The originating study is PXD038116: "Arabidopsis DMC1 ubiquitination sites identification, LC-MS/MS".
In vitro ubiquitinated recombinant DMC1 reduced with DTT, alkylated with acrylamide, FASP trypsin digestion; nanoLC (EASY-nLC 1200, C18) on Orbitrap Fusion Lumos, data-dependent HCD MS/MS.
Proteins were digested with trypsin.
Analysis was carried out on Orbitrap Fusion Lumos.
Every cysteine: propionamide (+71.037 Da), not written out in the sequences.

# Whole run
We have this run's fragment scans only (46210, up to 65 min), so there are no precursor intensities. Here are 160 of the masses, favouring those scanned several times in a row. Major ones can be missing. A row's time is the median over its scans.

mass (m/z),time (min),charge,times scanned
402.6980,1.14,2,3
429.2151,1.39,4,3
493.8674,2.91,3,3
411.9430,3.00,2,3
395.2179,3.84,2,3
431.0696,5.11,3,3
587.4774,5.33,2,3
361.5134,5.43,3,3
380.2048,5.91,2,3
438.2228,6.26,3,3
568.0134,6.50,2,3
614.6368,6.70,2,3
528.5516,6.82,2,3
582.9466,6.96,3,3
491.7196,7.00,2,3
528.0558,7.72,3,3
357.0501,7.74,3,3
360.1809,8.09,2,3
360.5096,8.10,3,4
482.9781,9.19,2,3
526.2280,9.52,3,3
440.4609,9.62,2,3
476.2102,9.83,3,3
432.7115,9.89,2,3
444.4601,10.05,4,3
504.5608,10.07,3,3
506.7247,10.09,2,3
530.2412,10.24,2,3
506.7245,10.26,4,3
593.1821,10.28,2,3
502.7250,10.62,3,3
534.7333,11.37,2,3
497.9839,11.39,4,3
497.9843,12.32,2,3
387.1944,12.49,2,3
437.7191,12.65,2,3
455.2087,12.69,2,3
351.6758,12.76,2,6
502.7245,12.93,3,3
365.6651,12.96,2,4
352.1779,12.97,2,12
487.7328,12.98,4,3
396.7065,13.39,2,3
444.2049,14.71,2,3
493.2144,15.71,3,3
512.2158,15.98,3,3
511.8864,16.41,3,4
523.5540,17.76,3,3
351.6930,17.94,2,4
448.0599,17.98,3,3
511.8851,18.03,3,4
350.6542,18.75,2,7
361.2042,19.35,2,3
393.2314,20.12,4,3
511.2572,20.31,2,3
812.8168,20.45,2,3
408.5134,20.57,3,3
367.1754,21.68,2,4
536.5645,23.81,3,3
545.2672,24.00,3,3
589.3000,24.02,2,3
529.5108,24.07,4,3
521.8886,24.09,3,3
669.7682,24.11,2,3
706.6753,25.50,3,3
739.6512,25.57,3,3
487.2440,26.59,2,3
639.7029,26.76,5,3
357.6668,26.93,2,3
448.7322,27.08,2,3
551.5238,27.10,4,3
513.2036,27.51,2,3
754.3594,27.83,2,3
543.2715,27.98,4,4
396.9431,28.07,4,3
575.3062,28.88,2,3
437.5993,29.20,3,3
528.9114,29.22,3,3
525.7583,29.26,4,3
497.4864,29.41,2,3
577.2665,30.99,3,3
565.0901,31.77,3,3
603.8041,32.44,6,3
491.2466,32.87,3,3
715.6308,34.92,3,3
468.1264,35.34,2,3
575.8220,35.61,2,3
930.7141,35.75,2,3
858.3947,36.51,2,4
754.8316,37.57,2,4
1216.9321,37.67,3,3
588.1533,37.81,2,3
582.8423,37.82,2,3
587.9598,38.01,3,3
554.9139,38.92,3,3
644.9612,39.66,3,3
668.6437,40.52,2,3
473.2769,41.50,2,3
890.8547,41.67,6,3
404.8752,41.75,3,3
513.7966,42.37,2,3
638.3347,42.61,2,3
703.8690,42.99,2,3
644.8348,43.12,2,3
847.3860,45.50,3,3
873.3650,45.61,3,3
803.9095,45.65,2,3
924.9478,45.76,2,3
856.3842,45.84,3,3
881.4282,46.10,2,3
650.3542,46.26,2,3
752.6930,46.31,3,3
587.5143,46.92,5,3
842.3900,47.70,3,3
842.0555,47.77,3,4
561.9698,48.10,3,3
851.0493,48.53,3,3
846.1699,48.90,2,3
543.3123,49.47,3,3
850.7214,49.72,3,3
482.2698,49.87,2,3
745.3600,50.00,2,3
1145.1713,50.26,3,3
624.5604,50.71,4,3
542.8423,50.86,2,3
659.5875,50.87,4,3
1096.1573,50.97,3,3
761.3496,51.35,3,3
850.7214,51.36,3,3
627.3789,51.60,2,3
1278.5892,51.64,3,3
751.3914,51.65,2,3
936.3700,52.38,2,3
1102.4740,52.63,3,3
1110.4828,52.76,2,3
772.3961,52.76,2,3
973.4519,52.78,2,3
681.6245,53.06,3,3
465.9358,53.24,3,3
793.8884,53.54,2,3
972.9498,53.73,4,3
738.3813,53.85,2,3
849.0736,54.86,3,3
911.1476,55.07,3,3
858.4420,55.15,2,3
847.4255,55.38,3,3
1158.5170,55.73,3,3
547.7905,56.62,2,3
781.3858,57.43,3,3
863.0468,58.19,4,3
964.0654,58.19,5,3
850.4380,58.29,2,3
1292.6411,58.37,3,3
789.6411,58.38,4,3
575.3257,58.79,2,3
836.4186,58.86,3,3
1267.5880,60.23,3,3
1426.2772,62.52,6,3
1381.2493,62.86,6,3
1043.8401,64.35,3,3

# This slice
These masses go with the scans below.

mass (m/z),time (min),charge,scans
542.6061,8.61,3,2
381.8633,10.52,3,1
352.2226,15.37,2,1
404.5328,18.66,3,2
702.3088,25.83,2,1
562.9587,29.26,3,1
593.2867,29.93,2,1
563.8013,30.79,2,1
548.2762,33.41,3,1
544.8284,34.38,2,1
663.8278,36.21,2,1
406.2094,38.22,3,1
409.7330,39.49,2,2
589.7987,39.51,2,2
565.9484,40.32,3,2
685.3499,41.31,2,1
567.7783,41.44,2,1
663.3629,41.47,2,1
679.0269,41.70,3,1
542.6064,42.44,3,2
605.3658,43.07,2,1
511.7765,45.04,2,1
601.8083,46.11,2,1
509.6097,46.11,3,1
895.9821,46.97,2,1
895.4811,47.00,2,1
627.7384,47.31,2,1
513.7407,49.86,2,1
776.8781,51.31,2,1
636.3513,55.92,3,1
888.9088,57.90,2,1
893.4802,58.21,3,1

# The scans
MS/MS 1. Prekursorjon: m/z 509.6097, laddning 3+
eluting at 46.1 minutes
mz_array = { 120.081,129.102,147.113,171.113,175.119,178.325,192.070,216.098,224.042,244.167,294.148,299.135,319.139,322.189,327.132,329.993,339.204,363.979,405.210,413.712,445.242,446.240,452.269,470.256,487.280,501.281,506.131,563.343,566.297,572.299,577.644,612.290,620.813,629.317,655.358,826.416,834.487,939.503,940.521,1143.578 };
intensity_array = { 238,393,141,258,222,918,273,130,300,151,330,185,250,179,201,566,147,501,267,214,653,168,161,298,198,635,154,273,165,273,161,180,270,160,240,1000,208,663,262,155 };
Matched peaks:
175.119	y1
405.210	y3
655.358	y5
826.416	y7
413.712	y7^2
939.503	y8
470.256	y8^2
572.299	y10^2
629.317	y11^2
171.113	b2
620.813	y11-NH3^2
319.139	internal-NGF
120.081	imm. F
Leading candidate: LGVNGFIGNHLTER
Conf.: 0.99

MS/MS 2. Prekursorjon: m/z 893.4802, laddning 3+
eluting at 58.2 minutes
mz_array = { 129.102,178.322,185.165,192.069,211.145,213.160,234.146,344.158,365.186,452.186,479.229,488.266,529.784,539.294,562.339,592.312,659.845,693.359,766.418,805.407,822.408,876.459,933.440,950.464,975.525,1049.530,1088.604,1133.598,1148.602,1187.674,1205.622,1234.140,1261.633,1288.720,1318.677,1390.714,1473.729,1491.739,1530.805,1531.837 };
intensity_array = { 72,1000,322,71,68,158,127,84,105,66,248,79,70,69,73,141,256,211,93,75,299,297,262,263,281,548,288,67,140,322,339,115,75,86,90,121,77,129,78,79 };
Matched peaks:
234.146	y2
365.186	y3
479.229	y4
592.312	y5
693.359	y6
822.408	y7
950.464	y8
1049.530	y9
1148.602	y10
1205.622	y11
1390.714	y13
1491.739	y14
213.160	b2
1088.604	b11
1187.674	b12
1288.720	b13
1530.805	b16
129.102	y1-H2O
933.440	y8-NH3
1473.729	y14-H2O
185.165	a2
211.145	internal-LP
344.158	internal-TGQG
562.339	internal-PITIH
Leading candidate: VLPITIHGDAAVTGQGVVQETLNMSK
Conf.: 0.99

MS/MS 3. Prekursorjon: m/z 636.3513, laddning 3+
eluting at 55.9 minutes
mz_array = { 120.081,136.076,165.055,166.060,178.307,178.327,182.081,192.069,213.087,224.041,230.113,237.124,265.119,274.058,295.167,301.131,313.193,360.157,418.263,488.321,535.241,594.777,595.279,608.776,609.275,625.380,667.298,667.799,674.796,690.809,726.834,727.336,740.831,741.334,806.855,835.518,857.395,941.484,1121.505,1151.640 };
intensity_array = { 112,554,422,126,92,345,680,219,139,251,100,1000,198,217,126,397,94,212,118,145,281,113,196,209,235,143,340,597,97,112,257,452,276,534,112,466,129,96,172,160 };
Matched peaks:
488.321	y4
625.380	y5
313.193	y5^2
835.518	y7
418.263	y7^2
1151.640	y10
301.131	b2
941.484	b8
136.076	imm. Y
Leading candidate: YHTQLLGQMPLHISLR
Conf.: 0.90

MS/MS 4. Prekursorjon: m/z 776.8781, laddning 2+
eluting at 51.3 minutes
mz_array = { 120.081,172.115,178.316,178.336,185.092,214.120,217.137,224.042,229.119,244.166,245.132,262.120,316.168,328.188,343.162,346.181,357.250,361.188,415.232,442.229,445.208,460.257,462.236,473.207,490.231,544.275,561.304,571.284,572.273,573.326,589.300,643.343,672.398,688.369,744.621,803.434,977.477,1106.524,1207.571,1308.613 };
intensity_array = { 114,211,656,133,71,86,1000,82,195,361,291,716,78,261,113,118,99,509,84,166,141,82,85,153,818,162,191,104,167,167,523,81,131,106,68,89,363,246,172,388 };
Matched peaks:
244.166	y2
357.250	y3
573.326	y5
672.398	y6
803.434	y7
977.477	y8
1106.524	y9
1207.571	y10
1308.613	y11
245.132	b2
346.181	b3
328.188	y6-NH3^2
217.137	a2
Leading candidate: MITTECMVTDLPK
Conf.: 0.99

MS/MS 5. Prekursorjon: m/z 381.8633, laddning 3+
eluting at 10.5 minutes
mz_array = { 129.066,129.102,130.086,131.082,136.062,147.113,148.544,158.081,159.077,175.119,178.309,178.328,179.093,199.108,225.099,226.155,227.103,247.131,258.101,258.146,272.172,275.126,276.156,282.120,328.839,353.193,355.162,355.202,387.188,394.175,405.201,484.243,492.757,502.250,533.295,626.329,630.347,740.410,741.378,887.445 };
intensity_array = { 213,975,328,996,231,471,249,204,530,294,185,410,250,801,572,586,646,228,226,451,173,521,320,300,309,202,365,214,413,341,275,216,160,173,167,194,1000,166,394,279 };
Matched peaks:
147.113	y1
276.156	y2
405.201	y3
533.295	y4
630.347	y5
887.445	y7
492.757	y8^2
328.839	y8^3
159.077	b2
129.102	y1-H2O
130.086	y1-NH3
258.146	y2-H2O
387.188	y3-H2O
741.378	y6-NH3
484.243	y8-NH3^2
131.082	a2
355.162	internal-PEQ
Leading candidate: GTPEQPKEEK at M+1
Conf.: 0.99

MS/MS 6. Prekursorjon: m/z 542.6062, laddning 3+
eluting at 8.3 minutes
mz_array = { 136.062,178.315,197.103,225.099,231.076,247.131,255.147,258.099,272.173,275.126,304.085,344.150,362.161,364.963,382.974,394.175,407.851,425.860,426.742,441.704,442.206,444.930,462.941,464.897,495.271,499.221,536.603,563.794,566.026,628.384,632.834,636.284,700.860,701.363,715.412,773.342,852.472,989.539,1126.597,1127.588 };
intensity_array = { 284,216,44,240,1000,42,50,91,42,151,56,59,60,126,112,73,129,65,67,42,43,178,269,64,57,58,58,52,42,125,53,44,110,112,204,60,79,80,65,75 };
Matched peaks: no ion series assigned
Leading candidate: no reliable match

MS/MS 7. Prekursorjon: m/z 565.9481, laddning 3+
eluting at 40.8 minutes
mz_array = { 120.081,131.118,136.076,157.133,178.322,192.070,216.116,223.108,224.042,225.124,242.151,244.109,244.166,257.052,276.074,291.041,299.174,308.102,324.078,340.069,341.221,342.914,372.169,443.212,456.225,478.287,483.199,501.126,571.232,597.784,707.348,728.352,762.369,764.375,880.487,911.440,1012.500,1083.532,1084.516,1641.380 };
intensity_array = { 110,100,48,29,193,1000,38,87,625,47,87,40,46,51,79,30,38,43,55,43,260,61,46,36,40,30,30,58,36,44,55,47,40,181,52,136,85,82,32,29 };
Matched peaks:
244.166	y2
341.221	y3
478.287	y4
707.348	y7
764.375	y8
911.440	y9
456.225	y9^2
1012.500	y10
1083.532	y11
242.151	b2
299.174	b3
597.784	y12-NH3^2
225.124	b2-NH3
372.169	internal-QGW
120.081	imm. F
Leading candidate: LQGWQATFGGGDHPPK
Conf.: 0.99

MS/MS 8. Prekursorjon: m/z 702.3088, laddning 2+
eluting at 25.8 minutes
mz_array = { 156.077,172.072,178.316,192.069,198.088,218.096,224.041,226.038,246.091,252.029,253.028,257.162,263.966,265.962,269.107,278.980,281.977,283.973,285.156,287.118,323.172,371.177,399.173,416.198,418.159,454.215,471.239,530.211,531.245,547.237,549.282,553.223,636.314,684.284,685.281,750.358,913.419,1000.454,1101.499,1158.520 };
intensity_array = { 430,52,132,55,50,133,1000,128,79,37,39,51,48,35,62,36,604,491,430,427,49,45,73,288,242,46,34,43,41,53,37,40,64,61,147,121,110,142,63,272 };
Matched peaks:
549.282	y5
636.314	y6
750.358	y7
913.419	y8
1000.454	y9
1101.499	y10
1158.520	y11
246.091	b2
218.096	a2
Leading candidate: ACGTSYNSGMVSR
Conf.: 0.99

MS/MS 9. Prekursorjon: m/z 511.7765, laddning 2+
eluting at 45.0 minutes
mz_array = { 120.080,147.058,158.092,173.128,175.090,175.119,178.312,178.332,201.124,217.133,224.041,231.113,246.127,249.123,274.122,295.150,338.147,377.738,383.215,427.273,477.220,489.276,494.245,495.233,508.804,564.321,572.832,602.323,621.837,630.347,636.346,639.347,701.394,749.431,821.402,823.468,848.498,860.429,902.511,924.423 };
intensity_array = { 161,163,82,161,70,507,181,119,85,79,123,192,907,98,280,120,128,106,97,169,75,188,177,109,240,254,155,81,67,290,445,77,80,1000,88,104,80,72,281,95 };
Matched peaks:
175.119	y1
489.276	y4
636.346	y5
749.431	y6
848.498	y7
274.122	b2
158.092	y1-NH3
147.058	a1
246.127	a2
173.128	internal-SL-CO
201.124	internal-SL
120.080	imm. F
Leading candidate: CVIFNSLR
Conf.: 0.99

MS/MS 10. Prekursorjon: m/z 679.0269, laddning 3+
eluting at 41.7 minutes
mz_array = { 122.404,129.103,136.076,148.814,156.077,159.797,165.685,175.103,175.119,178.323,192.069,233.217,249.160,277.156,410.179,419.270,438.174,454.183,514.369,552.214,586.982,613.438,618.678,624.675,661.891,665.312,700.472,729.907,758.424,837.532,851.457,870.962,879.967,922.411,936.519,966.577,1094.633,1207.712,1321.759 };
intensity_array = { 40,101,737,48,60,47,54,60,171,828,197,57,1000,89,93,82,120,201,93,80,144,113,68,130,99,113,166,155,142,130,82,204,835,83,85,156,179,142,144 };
Matched peaks:
175.119	y1
514.369	y4
613.438	y5
700.472	y6
837.532	y7
419.270	y7^2
966.577	y8
1094.633	y9
1207.712	y10
1321.759	y11
729.907	y12^2
758.424	y13^2
851.457	y15^2
879.967	y16^2
586.982	y16^3
936.519	y17^2
624.675	y17^3
277.156	b2
870.962	y16-H2O^2
249.160	a2
438.174	internal-EGHN
136.076	imm. Y
Leading candidate: YIGGEGHNLQEHSVILIR
Conf.: 0.90

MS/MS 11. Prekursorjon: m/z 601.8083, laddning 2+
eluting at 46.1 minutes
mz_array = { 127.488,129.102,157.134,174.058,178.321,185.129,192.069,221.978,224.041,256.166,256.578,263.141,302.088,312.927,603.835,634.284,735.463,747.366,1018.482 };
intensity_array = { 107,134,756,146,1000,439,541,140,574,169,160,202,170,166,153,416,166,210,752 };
Matched peaks:
634.284	y5
747.366	y6
1018.482	y9
185.129	b2
256.166	b3
129.102	y1-H2O
157.134	a2
Leading candidate: AIAEALGWEDK
Conf.: 0.90

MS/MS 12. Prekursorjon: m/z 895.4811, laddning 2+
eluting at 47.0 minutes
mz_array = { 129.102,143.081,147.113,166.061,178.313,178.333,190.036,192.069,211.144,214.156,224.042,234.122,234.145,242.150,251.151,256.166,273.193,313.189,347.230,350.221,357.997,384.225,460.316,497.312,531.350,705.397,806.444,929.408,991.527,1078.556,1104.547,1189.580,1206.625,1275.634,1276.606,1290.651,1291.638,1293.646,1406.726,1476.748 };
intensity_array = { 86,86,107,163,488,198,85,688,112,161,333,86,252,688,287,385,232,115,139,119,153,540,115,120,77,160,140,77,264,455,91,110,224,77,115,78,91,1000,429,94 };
Matched peaks:
147.113	y1
234.145	y2
347.230	y3
460.316	y4
531.350	y5
705.397	y6
806.444	y7
991.527	y9
1078.556	y10
1206.625	y11
1293.646	y12
1406.726	y13
143.081	b2
256.166	b3
384.225	b4
497.312	b5
129.102	y1-H2O
1189.580	y11-NH3
1275.634	y12-H2O
214.156	internal-LQ-CO
242.150	internal-LQ
313.189	internal-ALQ
Leading candidate: AALQISQSGQTCALLSK
Conf.: 0.99

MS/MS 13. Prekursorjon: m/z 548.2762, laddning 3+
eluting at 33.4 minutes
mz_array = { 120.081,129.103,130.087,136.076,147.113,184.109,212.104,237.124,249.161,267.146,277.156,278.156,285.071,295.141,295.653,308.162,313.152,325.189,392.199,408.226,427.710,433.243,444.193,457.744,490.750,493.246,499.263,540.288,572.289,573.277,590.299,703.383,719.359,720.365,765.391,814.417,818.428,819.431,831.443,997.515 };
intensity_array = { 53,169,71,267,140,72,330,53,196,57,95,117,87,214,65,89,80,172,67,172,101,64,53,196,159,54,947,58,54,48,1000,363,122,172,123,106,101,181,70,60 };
Matched peaks:
147.113	y1
433.243	y4
765.391	y7
129.103	y1-H2O
130.087	y1-NH3
120.081	imm. F
136.076	imm. Y
Leading candidate: EKNELTYGFQSAQK
Conf.: 0.60

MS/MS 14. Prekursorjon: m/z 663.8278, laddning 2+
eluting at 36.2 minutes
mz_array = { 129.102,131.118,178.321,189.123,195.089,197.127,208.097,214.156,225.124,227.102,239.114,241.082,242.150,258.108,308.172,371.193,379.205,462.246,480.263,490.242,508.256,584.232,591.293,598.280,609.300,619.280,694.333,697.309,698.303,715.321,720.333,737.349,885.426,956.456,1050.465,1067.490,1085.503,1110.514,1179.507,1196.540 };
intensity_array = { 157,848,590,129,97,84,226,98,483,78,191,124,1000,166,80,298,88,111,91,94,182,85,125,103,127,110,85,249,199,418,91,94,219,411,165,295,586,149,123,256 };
Matched peaks:
189.123	y2
715.321	y6
885.426	y8
956.456	y9
1085.503	y10
242.150	b2
371.193	b3
598.280	b11^2
697.309	y6-H2O
1067.490	y10-H2O
1196.540	y11-NH3
225.124	b2-NH3
214.156	a2
239.114	internal-HT
258.108	internal-QE
308.172	internal-GIH
Leading candidate: LQEAGIHTCNGL
Conf.: 0.99

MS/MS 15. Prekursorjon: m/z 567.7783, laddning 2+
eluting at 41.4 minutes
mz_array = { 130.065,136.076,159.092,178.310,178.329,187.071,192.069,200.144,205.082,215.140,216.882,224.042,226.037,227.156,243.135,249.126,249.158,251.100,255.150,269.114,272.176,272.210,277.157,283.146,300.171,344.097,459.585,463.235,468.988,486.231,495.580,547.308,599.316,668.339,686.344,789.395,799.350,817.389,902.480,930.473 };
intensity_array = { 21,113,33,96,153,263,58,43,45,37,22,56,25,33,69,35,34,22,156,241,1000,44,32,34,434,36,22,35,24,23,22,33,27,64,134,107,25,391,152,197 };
Matched peaks:
205.082	y2
486.231	b4
599.316	b5
686.344	b6
817.389	b7
930.473	b8
187.071	y2-H2O
668.339	b6-H2O
789.395	a7
902.480	a8
Leading candidate: ERAEISMLEG
Conf.: 0.99

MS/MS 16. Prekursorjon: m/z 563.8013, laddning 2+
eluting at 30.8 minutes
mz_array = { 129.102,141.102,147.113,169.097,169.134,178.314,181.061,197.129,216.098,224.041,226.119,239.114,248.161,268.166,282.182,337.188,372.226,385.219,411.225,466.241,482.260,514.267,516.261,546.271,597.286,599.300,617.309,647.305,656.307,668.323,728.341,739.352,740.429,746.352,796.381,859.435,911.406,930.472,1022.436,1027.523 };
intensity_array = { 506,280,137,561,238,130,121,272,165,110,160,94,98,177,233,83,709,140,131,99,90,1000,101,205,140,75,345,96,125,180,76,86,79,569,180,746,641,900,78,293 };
Matched peaks:
147.113	y1
372.226	y3
546.271	y4
617.309	y5
746.352	y6
859.435	y7
930.472	y8
1027.523	y9
514.267	y9^2
197.129	b2
268.166	b3
129.102	y1-H2O
728.341	y6-H2O
169.134	a2
141.102	internal-PA-CO
169.097	internal-PA
226.119	internal-PQ
282.182	internal-PAL
411.225	internal-PALE
482.260	internal-PALEA
656.307	internal-PALEAC
Leading candidate: VPALEACPQK
Conf.: 0.99

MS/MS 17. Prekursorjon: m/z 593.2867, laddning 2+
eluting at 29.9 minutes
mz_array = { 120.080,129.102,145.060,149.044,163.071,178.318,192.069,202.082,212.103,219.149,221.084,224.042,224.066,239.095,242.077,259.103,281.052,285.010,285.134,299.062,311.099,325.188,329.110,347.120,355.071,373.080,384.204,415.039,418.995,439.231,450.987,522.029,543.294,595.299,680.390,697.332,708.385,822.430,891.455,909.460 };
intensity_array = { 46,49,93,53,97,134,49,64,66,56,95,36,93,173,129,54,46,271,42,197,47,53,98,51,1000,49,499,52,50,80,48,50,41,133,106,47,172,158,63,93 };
Matched peaks:
163.071	y2
384.204	b3
595.299	b5
708.385	b6
822.430	b7
909.460	b8
145.060	y2-H2O
259.103	y3-H2O
347.120	y4-NH3
891.455	b8-H2O
219.149	a2
680.390	a6
325.188	internal-PNI
439.231	internal-PNIN
120.080	imm. F
Leading candidate: VFHPNINSNGS
Conf.: 0.99

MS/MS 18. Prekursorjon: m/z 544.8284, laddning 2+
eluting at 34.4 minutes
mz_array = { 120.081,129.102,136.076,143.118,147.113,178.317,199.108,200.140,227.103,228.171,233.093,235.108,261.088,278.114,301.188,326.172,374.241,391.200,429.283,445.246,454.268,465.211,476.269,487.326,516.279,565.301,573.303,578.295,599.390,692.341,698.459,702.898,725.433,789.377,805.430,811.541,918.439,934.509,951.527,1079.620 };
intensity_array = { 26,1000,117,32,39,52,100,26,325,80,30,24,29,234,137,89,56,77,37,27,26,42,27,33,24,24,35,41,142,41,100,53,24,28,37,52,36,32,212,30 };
Matched peaks:
147.113	y1
301.188	y3
429.283	y4
599.390	y6
698.459	y7
811.541	y8
278.114	b2
391.200	b3
129.102	y1-H2O
261.088	b2-NH3
136.076	imm. Y
Leading candidate: YNLVGIKPGK
Conf.: 0.99

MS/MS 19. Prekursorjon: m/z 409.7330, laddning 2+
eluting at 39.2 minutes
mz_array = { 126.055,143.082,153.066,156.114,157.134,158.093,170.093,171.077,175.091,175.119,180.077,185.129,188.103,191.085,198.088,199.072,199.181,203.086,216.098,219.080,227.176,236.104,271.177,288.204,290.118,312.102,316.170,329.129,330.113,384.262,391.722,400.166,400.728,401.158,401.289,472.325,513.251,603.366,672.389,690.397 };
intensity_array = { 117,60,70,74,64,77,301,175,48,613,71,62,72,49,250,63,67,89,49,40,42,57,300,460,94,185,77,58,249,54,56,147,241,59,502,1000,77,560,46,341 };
Matched peaks:
175.119	y1
288.204	y2
401.289	y3
472.325	y4
603.366	y5
690.397	y6
216.098	b2
158.093	y1-NH3
271.177	y2-NH3
384.262	y3-NH3
672.389	y6-H2O
198.088	b2-H2O
199.072	b2-NH3
329.129	b3-H2O
330.113	b3-NH3
400.166	b4-H2O
513.251	b5-H2O
188.103	a2
400.728	precursor-H2O^2
157.134	internal-AI-CO
175.091	internal-MA-CO
185.129	internal-AI
191.085	internal-SM-CO
199.181	internal-II-CO
203.086	internal-MA
219.080	internal-SM
227.176	internal-II
290.118	internal-SMA
316.170	internal-MAI
Leading candidate: QSMAIIR
Conf.: 0.99

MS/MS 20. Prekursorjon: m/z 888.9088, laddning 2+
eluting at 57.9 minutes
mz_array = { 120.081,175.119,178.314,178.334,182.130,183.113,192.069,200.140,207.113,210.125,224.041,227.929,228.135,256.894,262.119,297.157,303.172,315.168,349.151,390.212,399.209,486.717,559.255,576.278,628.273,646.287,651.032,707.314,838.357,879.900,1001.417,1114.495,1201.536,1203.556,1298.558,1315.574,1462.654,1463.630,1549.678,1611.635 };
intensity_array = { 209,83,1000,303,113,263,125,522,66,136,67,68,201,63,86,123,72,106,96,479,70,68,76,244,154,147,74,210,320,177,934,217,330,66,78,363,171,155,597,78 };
Matched peaks:
175.119	y1
390.212	y4
707.314	y7
838.357	y8
1001.417	y9
1114.495	y10
1315.574	y12
1462.654	y13
1549.678	y14
228.135	b2
315.168	b3
576.278	b5
1201.536	b10
1298.558	y12-NH3
210.125	b2-H2O
297.157	b3-H2O
559.255	b5-NH3
646.287	b6-NH3
200.140	a2
879.900	precursor-H2O^2
262.119	internal-FN
349.151	internal-SFN
120.081	imm. F
Leading candidate: QVSFNSIYMMADSGAR
Conf.: 0.99

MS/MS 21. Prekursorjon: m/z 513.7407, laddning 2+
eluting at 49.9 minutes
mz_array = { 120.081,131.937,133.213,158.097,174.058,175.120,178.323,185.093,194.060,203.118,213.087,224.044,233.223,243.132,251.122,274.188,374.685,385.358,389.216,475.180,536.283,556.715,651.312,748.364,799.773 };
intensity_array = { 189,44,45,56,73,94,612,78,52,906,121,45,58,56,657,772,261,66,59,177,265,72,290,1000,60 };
Matched peaks:
175.120	y1
274.188	y2
389.216	y3
536.283	y4
651.312	y5
748.364	y6
374.685	y6^2
251.122	a2
185.093	internal-PD-CO
213.087	internal-PD
120.081	imm. F
Leading candidate: FMPDFDVR
Conf.: 0.99

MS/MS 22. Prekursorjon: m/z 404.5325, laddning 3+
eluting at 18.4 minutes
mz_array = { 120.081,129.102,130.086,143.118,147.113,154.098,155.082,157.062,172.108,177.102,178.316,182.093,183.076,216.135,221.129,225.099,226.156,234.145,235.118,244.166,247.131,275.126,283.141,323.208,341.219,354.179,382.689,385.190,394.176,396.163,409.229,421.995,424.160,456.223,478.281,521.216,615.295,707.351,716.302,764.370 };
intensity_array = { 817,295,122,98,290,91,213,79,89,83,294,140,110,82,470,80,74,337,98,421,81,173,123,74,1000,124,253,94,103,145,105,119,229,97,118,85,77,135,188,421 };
Against scan 7, the neutral mass is about 484.25 Da lighter. Recurring here: that scan's y2, y3, y4, y7, y8 and y9^2.
Matched peaks:
147.113	y1
244.166	y2
341.219	y3
478.281	y4
707.351	y7
354.179	y7^2
764.370	y8
382.689	y8^2
456.223	y9^2
129.102	y1-H2O
130.086	y1-NH3
226.156	y2-H2O
323.208	y3-H2O
182.093	b2-H2O
183.076	b2-NH3
283.141	b3-H2O
716.302	b8-H2O
172.108	a2
235.118	internal-HP
120.081	imm. F
Leading candidate: QATFGGGDHPPK
Conf.: 0.99

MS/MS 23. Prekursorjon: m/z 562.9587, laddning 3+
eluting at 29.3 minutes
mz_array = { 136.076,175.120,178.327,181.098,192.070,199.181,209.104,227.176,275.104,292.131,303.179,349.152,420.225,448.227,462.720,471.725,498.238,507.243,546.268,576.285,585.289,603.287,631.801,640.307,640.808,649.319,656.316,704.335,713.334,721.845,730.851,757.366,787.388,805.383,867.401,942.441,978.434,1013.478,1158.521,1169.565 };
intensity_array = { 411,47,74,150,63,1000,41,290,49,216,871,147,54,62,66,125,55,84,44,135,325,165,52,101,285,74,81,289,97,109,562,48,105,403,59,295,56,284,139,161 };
Matched peaks:
175.120	y1
303.179	y2
546.268	y5
603.287	y6
704.335	y7
805.383	y8
942.441	y9
471.725	y9^2
1013.478	y10
507.243	y10^2
1169.565	y12
585.289	y12^2
649.319	y13^2
730.851	y14^2
787.388	y15^2
227.176	b2
462.720	y9-H2O^2
498.238	y10-H2O^2
576.285	y12-H2O^2
640.307	y13-H2O^2
640.808	y13-NH3^2
721.845	y14-H2O^2
199.181	a2
209.104	internal-AH
292.131	internal-YQ
349.152	internal-YQG
136.076	imm. Y
Leading candidate: LIYQGVAHTTGGADQR
Conf.: 0.99

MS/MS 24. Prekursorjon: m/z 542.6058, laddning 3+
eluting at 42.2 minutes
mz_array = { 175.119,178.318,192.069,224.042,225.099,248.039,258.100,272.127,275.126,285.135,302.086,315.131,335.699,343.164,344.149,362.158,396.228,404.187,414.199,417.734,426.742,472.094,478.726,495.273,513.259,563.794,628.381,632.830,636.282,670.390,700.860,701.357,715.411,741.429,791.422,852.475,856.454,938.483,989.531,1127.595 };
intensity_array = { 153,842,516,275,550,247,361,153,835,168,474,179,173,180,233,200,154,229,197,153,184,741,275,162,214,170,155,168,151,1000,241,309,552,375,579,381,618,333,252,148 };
Matched peaks: no ion series assigned
Leading candidate: not identified

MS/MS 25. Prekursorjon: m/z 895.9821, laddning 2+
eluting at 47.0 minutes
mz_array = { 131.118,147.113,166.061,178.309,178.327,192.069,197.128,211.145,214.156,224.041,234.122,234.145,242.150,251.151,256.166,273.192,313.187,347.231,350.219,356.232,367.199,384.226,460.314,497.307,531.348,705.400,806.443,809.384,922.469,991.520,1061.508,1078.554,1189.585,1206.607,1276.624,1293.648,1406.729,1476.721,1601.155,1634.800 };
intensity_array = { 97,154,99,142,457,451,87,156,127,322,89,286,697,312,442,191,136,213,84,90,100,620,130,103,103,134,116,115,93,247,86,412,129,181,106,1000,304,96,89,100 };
Matched peaks:
147.113	y1
234.145	y2
347.231	y3
460.314	y4
531.348	y5
705.400	y6
806.443	y7
991.520	y9
1078.554	y10
1206.607	y11
1293.648	y12
1406.729	y13
256.166	b3
384.226	b4
497.307	b5
1189.585	y11-NH3
1276.624	y12-NH3
367.199	b4-NH3
356.232	a4
214.156	internal-LQ-CO
242.150	internal-LQ
313.187	internal-ALQ
Leading candidate: AALQISQSGQTCALLSK at M+1
Conf.: 0.99

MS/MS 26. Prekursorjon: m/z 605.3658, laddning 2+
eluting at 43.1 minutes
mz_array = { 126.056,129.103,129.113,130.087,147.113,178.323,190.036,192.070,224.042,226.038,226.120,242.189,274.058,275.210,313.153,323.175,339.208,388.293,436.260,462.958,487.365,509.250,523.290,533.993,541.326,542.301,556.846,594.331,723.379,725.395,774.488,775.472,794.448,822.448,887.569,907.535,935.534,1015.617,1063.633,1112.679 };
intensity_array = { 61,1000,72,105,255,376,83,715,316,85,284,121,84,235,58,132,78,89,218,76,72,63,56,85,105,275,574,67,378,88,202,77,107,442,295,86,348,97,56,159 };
Matched peaks:
147.113	y1
275.210	y2
388.293	y3
487.365	y4
774.488	y7
887.569	y8
1015.617	y9
1112.679	y10
556.846	y10^2
323.175	b3
436.260	b4
523.290	b5
594.331	b6
723.379	b7
822.448	b8
935.534	b9
1063.633	b10
129.103	y1-H2O
130.087	y1-NH3
794.448	a8
907.535	a9
226.120	internal-PQ
242.189	internal-LK
339.208	internal-PQI
Leading candidate: PPQISAEVLKK
Conf.: 0.99

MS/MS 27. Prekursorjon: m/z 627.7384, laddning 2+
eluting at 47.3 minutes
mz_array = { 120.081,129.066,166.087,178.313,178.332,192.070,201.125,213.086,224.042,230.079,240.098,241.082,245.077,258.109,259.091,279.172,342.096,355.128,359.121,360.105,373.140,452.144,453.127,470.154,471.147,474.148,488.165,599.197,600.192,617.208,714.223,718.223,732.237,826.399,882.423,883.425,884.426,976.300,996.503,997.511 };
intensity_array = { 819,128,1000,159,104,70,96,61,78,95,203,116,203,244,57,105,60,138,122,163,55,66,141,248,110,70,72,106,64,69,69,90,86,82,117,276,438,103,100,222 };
Matched peaks:
166.087	y1
279.172	y2
259.091	b2
373.140	b3
488.165	b4
617.208	b5
732.237	b6
976.300	b8
241.082	b2-H2O
355.128	b3-H2O
470.154	b4-H2O
599.197	b5-H2O
714.223	b6-H2O
230.079	internal-ND
245.077	internal-DE
342.096	internal-DED-H2O
359.121	internal-END
360.105	internal-DED
474.148	internal-NDED
120.081	imm. F
Leading candidate: EENDEDEDLF
Conf.: 0.99

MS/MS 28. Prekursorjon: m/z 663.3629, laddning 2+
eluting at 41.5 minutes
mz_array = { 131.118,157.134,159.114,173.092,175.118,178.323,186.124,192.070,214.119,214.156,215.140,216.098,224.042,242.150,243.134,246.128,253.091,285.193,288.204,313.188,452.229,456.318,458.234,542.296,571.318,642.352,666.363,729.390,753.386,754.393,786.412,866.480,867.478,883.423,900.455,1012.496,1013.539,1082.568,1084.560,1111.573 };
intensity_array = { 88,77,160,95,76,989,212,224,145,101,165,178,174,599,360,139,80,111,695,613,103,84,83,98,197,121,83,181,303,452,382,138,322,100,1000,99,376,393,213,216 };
Matched peaks:
175.118	y1
288.204	y2
571.318	y5
642.352	y6
729.390	y7
786.412	y8
900.455	y9
1013.539	y10
242.150	b3
313.188	b4
883.423	y9-NH3
666.363	b8-H2O
214.156	a3
285.193	a4
216.098	internal-GSA
Leading candidate: AGIAINGSAPADIR
Conf.: 0.99

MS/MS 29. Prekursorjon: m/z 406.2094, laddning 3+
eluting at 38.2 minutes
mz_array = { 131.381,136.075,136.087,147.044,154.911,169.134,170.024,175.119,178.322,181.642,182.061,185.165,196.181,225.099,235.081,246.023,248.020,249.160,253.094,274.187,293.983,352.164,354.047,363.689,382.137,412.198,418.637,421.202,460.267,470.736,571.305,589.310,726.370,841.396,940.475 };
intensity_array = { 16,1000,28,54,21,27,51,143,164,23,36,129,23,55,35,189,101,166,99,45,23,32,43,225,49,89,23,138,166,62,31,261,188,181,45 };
Matched peaks:
175.119	y1
274.187	y2
460.267	y3
589.310	y4
726.370	y5
363.689	y5^2
841.396	y6
421.202	y6^2
470.736	y7^2
571.305	y4-H2O
412.198	y6-H2O^2
249.160	a2
225.099	internal-DH-CO
253.094	internal-DH
352.164	internal-VDH
382.137	internal-DHE
136.075	imm. Y
Leading candidate: YLVDHEWVR
Conf.: 0.99

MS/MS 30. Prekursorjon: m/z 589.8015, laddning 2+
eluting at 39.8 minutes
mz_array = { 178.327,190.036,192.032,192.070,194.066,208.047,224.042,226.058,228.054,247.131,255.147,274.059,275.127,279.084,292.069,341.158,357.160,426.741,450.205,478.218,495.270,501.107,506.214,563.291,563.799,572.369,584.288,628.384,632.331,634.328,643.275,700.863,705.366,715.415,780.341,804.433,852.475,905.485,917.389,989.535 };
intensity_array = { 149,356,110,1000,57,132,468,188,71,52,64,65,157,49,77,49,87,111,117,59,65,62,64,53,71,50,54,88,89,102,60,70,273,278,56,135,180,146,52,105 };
Matched peaks:
450.205	y3
563.291	y4
634.328	y5
705.366	y6
804.433	y7
905.485	y8
357.160	b4-H2O
Leading candidate: AAMTVAALCEK
Conf.: 0.99

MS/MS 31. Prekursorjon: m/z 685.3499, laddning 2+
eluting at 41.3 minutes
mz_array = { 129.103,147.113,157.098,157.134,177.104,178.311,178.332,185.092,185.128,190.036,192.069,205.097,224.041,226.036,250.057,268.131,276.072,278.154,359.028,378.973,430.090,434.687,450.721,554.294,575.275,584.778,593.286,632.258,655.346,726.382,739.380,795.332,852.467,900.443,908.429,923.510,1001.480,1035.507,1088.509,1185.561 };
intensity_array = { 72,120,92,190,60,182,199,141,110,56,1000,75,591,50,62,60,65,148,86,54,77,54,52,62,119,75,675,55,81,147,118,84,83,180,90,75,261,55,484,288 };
Matched peaks:
147.113	y1
278.154	y2
554.294	y4
655.346	y5
726.382	y6
900.443	y7
450.721	y7^2
1001.480	y8
1088.509	y9
1185.561	y10
593.286	y10^2
185.128	b2
129.103	y1-H2O
584.778	y10-NH3^2
157.134	a2
157.098	internal-PS-CO
185.092	internal-PS
Leading candidate: IAPSTCATYIMK
Conf.: 0.99

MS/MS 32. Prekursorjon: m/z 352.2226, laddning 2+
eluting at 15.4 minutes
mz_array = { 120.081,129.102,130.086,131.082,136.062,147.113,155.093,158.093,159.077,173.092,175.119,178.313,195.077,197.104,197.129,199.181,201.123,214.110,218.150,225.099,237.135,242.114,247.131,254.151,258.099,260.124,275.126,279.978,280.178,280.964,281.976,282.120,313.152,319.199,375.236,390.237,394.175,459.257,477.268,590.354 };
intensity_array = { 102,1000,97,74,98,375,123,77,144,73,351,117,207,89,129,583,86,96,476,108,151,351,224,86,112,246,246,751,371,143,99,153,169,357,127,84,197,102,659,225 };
Matched peaks:
147.113	y1
218.150	y2
319.199	y3
390.237	y4
477.268	y5
590.354	y6
129.102	y1-H2O
130.086	y1-NH3
201.123	y2-NH3
459.257	y5-H2O
199.181	a2
242.114	internal-SAT-H2O
260.124	internal-SAT
Leading candidate: IISATAK
Conf.: 0.99

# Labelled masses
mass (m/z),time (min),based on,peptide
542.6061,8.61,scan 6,unlabelled
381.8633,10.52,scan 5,GTPEQPKEEK at M+1
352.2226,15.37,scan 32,IISATAK
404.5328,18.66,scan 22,QATFGGGDHPPK
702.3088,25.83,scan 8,ACGTSYNSGMVSR
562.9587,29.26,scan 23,LIYQGVAHTTGGADQR
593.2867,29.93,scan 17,VFHPNINSNGS
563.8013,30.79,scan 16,VPALEACPQK
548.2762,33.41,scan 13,EKNELTYGFQSAQK (uncertain)
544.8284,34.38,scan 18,YNLVGIKPGK
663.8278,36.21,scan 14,LQEAGIHTCNGL
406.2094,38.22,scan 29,YLVDHEWVR
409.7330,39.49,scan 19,QSMAIIR
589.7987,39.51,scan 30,AAMTVAALCEK
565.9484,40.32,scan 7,LQGWQATFGGGDHPPK
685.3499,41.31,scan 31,IAPSTCATYIMK
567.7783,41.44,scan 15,ERAEISMLEG
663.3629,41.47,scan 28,AGIAINGSAPADIR
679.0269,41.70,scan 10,YIGGEGHNLQEHSVILIR
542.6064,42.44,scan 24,unlabelled
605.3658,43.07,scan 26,PPQISAEVLKK
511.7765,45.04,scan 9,CVIFNSLR
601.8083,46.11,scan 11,AIAEALGWEDK
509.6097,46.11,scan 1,LGVNGFIGNHLTER
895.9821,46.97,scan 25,AALQISQSGQTCALLSK at M+1
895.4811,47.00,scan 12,AALQISQSGQTCALLSK
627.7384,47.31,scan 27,EENDEDEDLF
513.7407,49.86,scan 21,FMPDFDVR
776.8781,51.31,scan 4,MITTECMVTDLPK
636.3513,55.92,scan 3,YHTQLLGQMPLHISLR
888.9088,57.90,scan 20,QVSFNSIYMMADSGAR
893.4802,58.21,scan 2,VLPITIHGDAAVTGQGVVQETLNMSK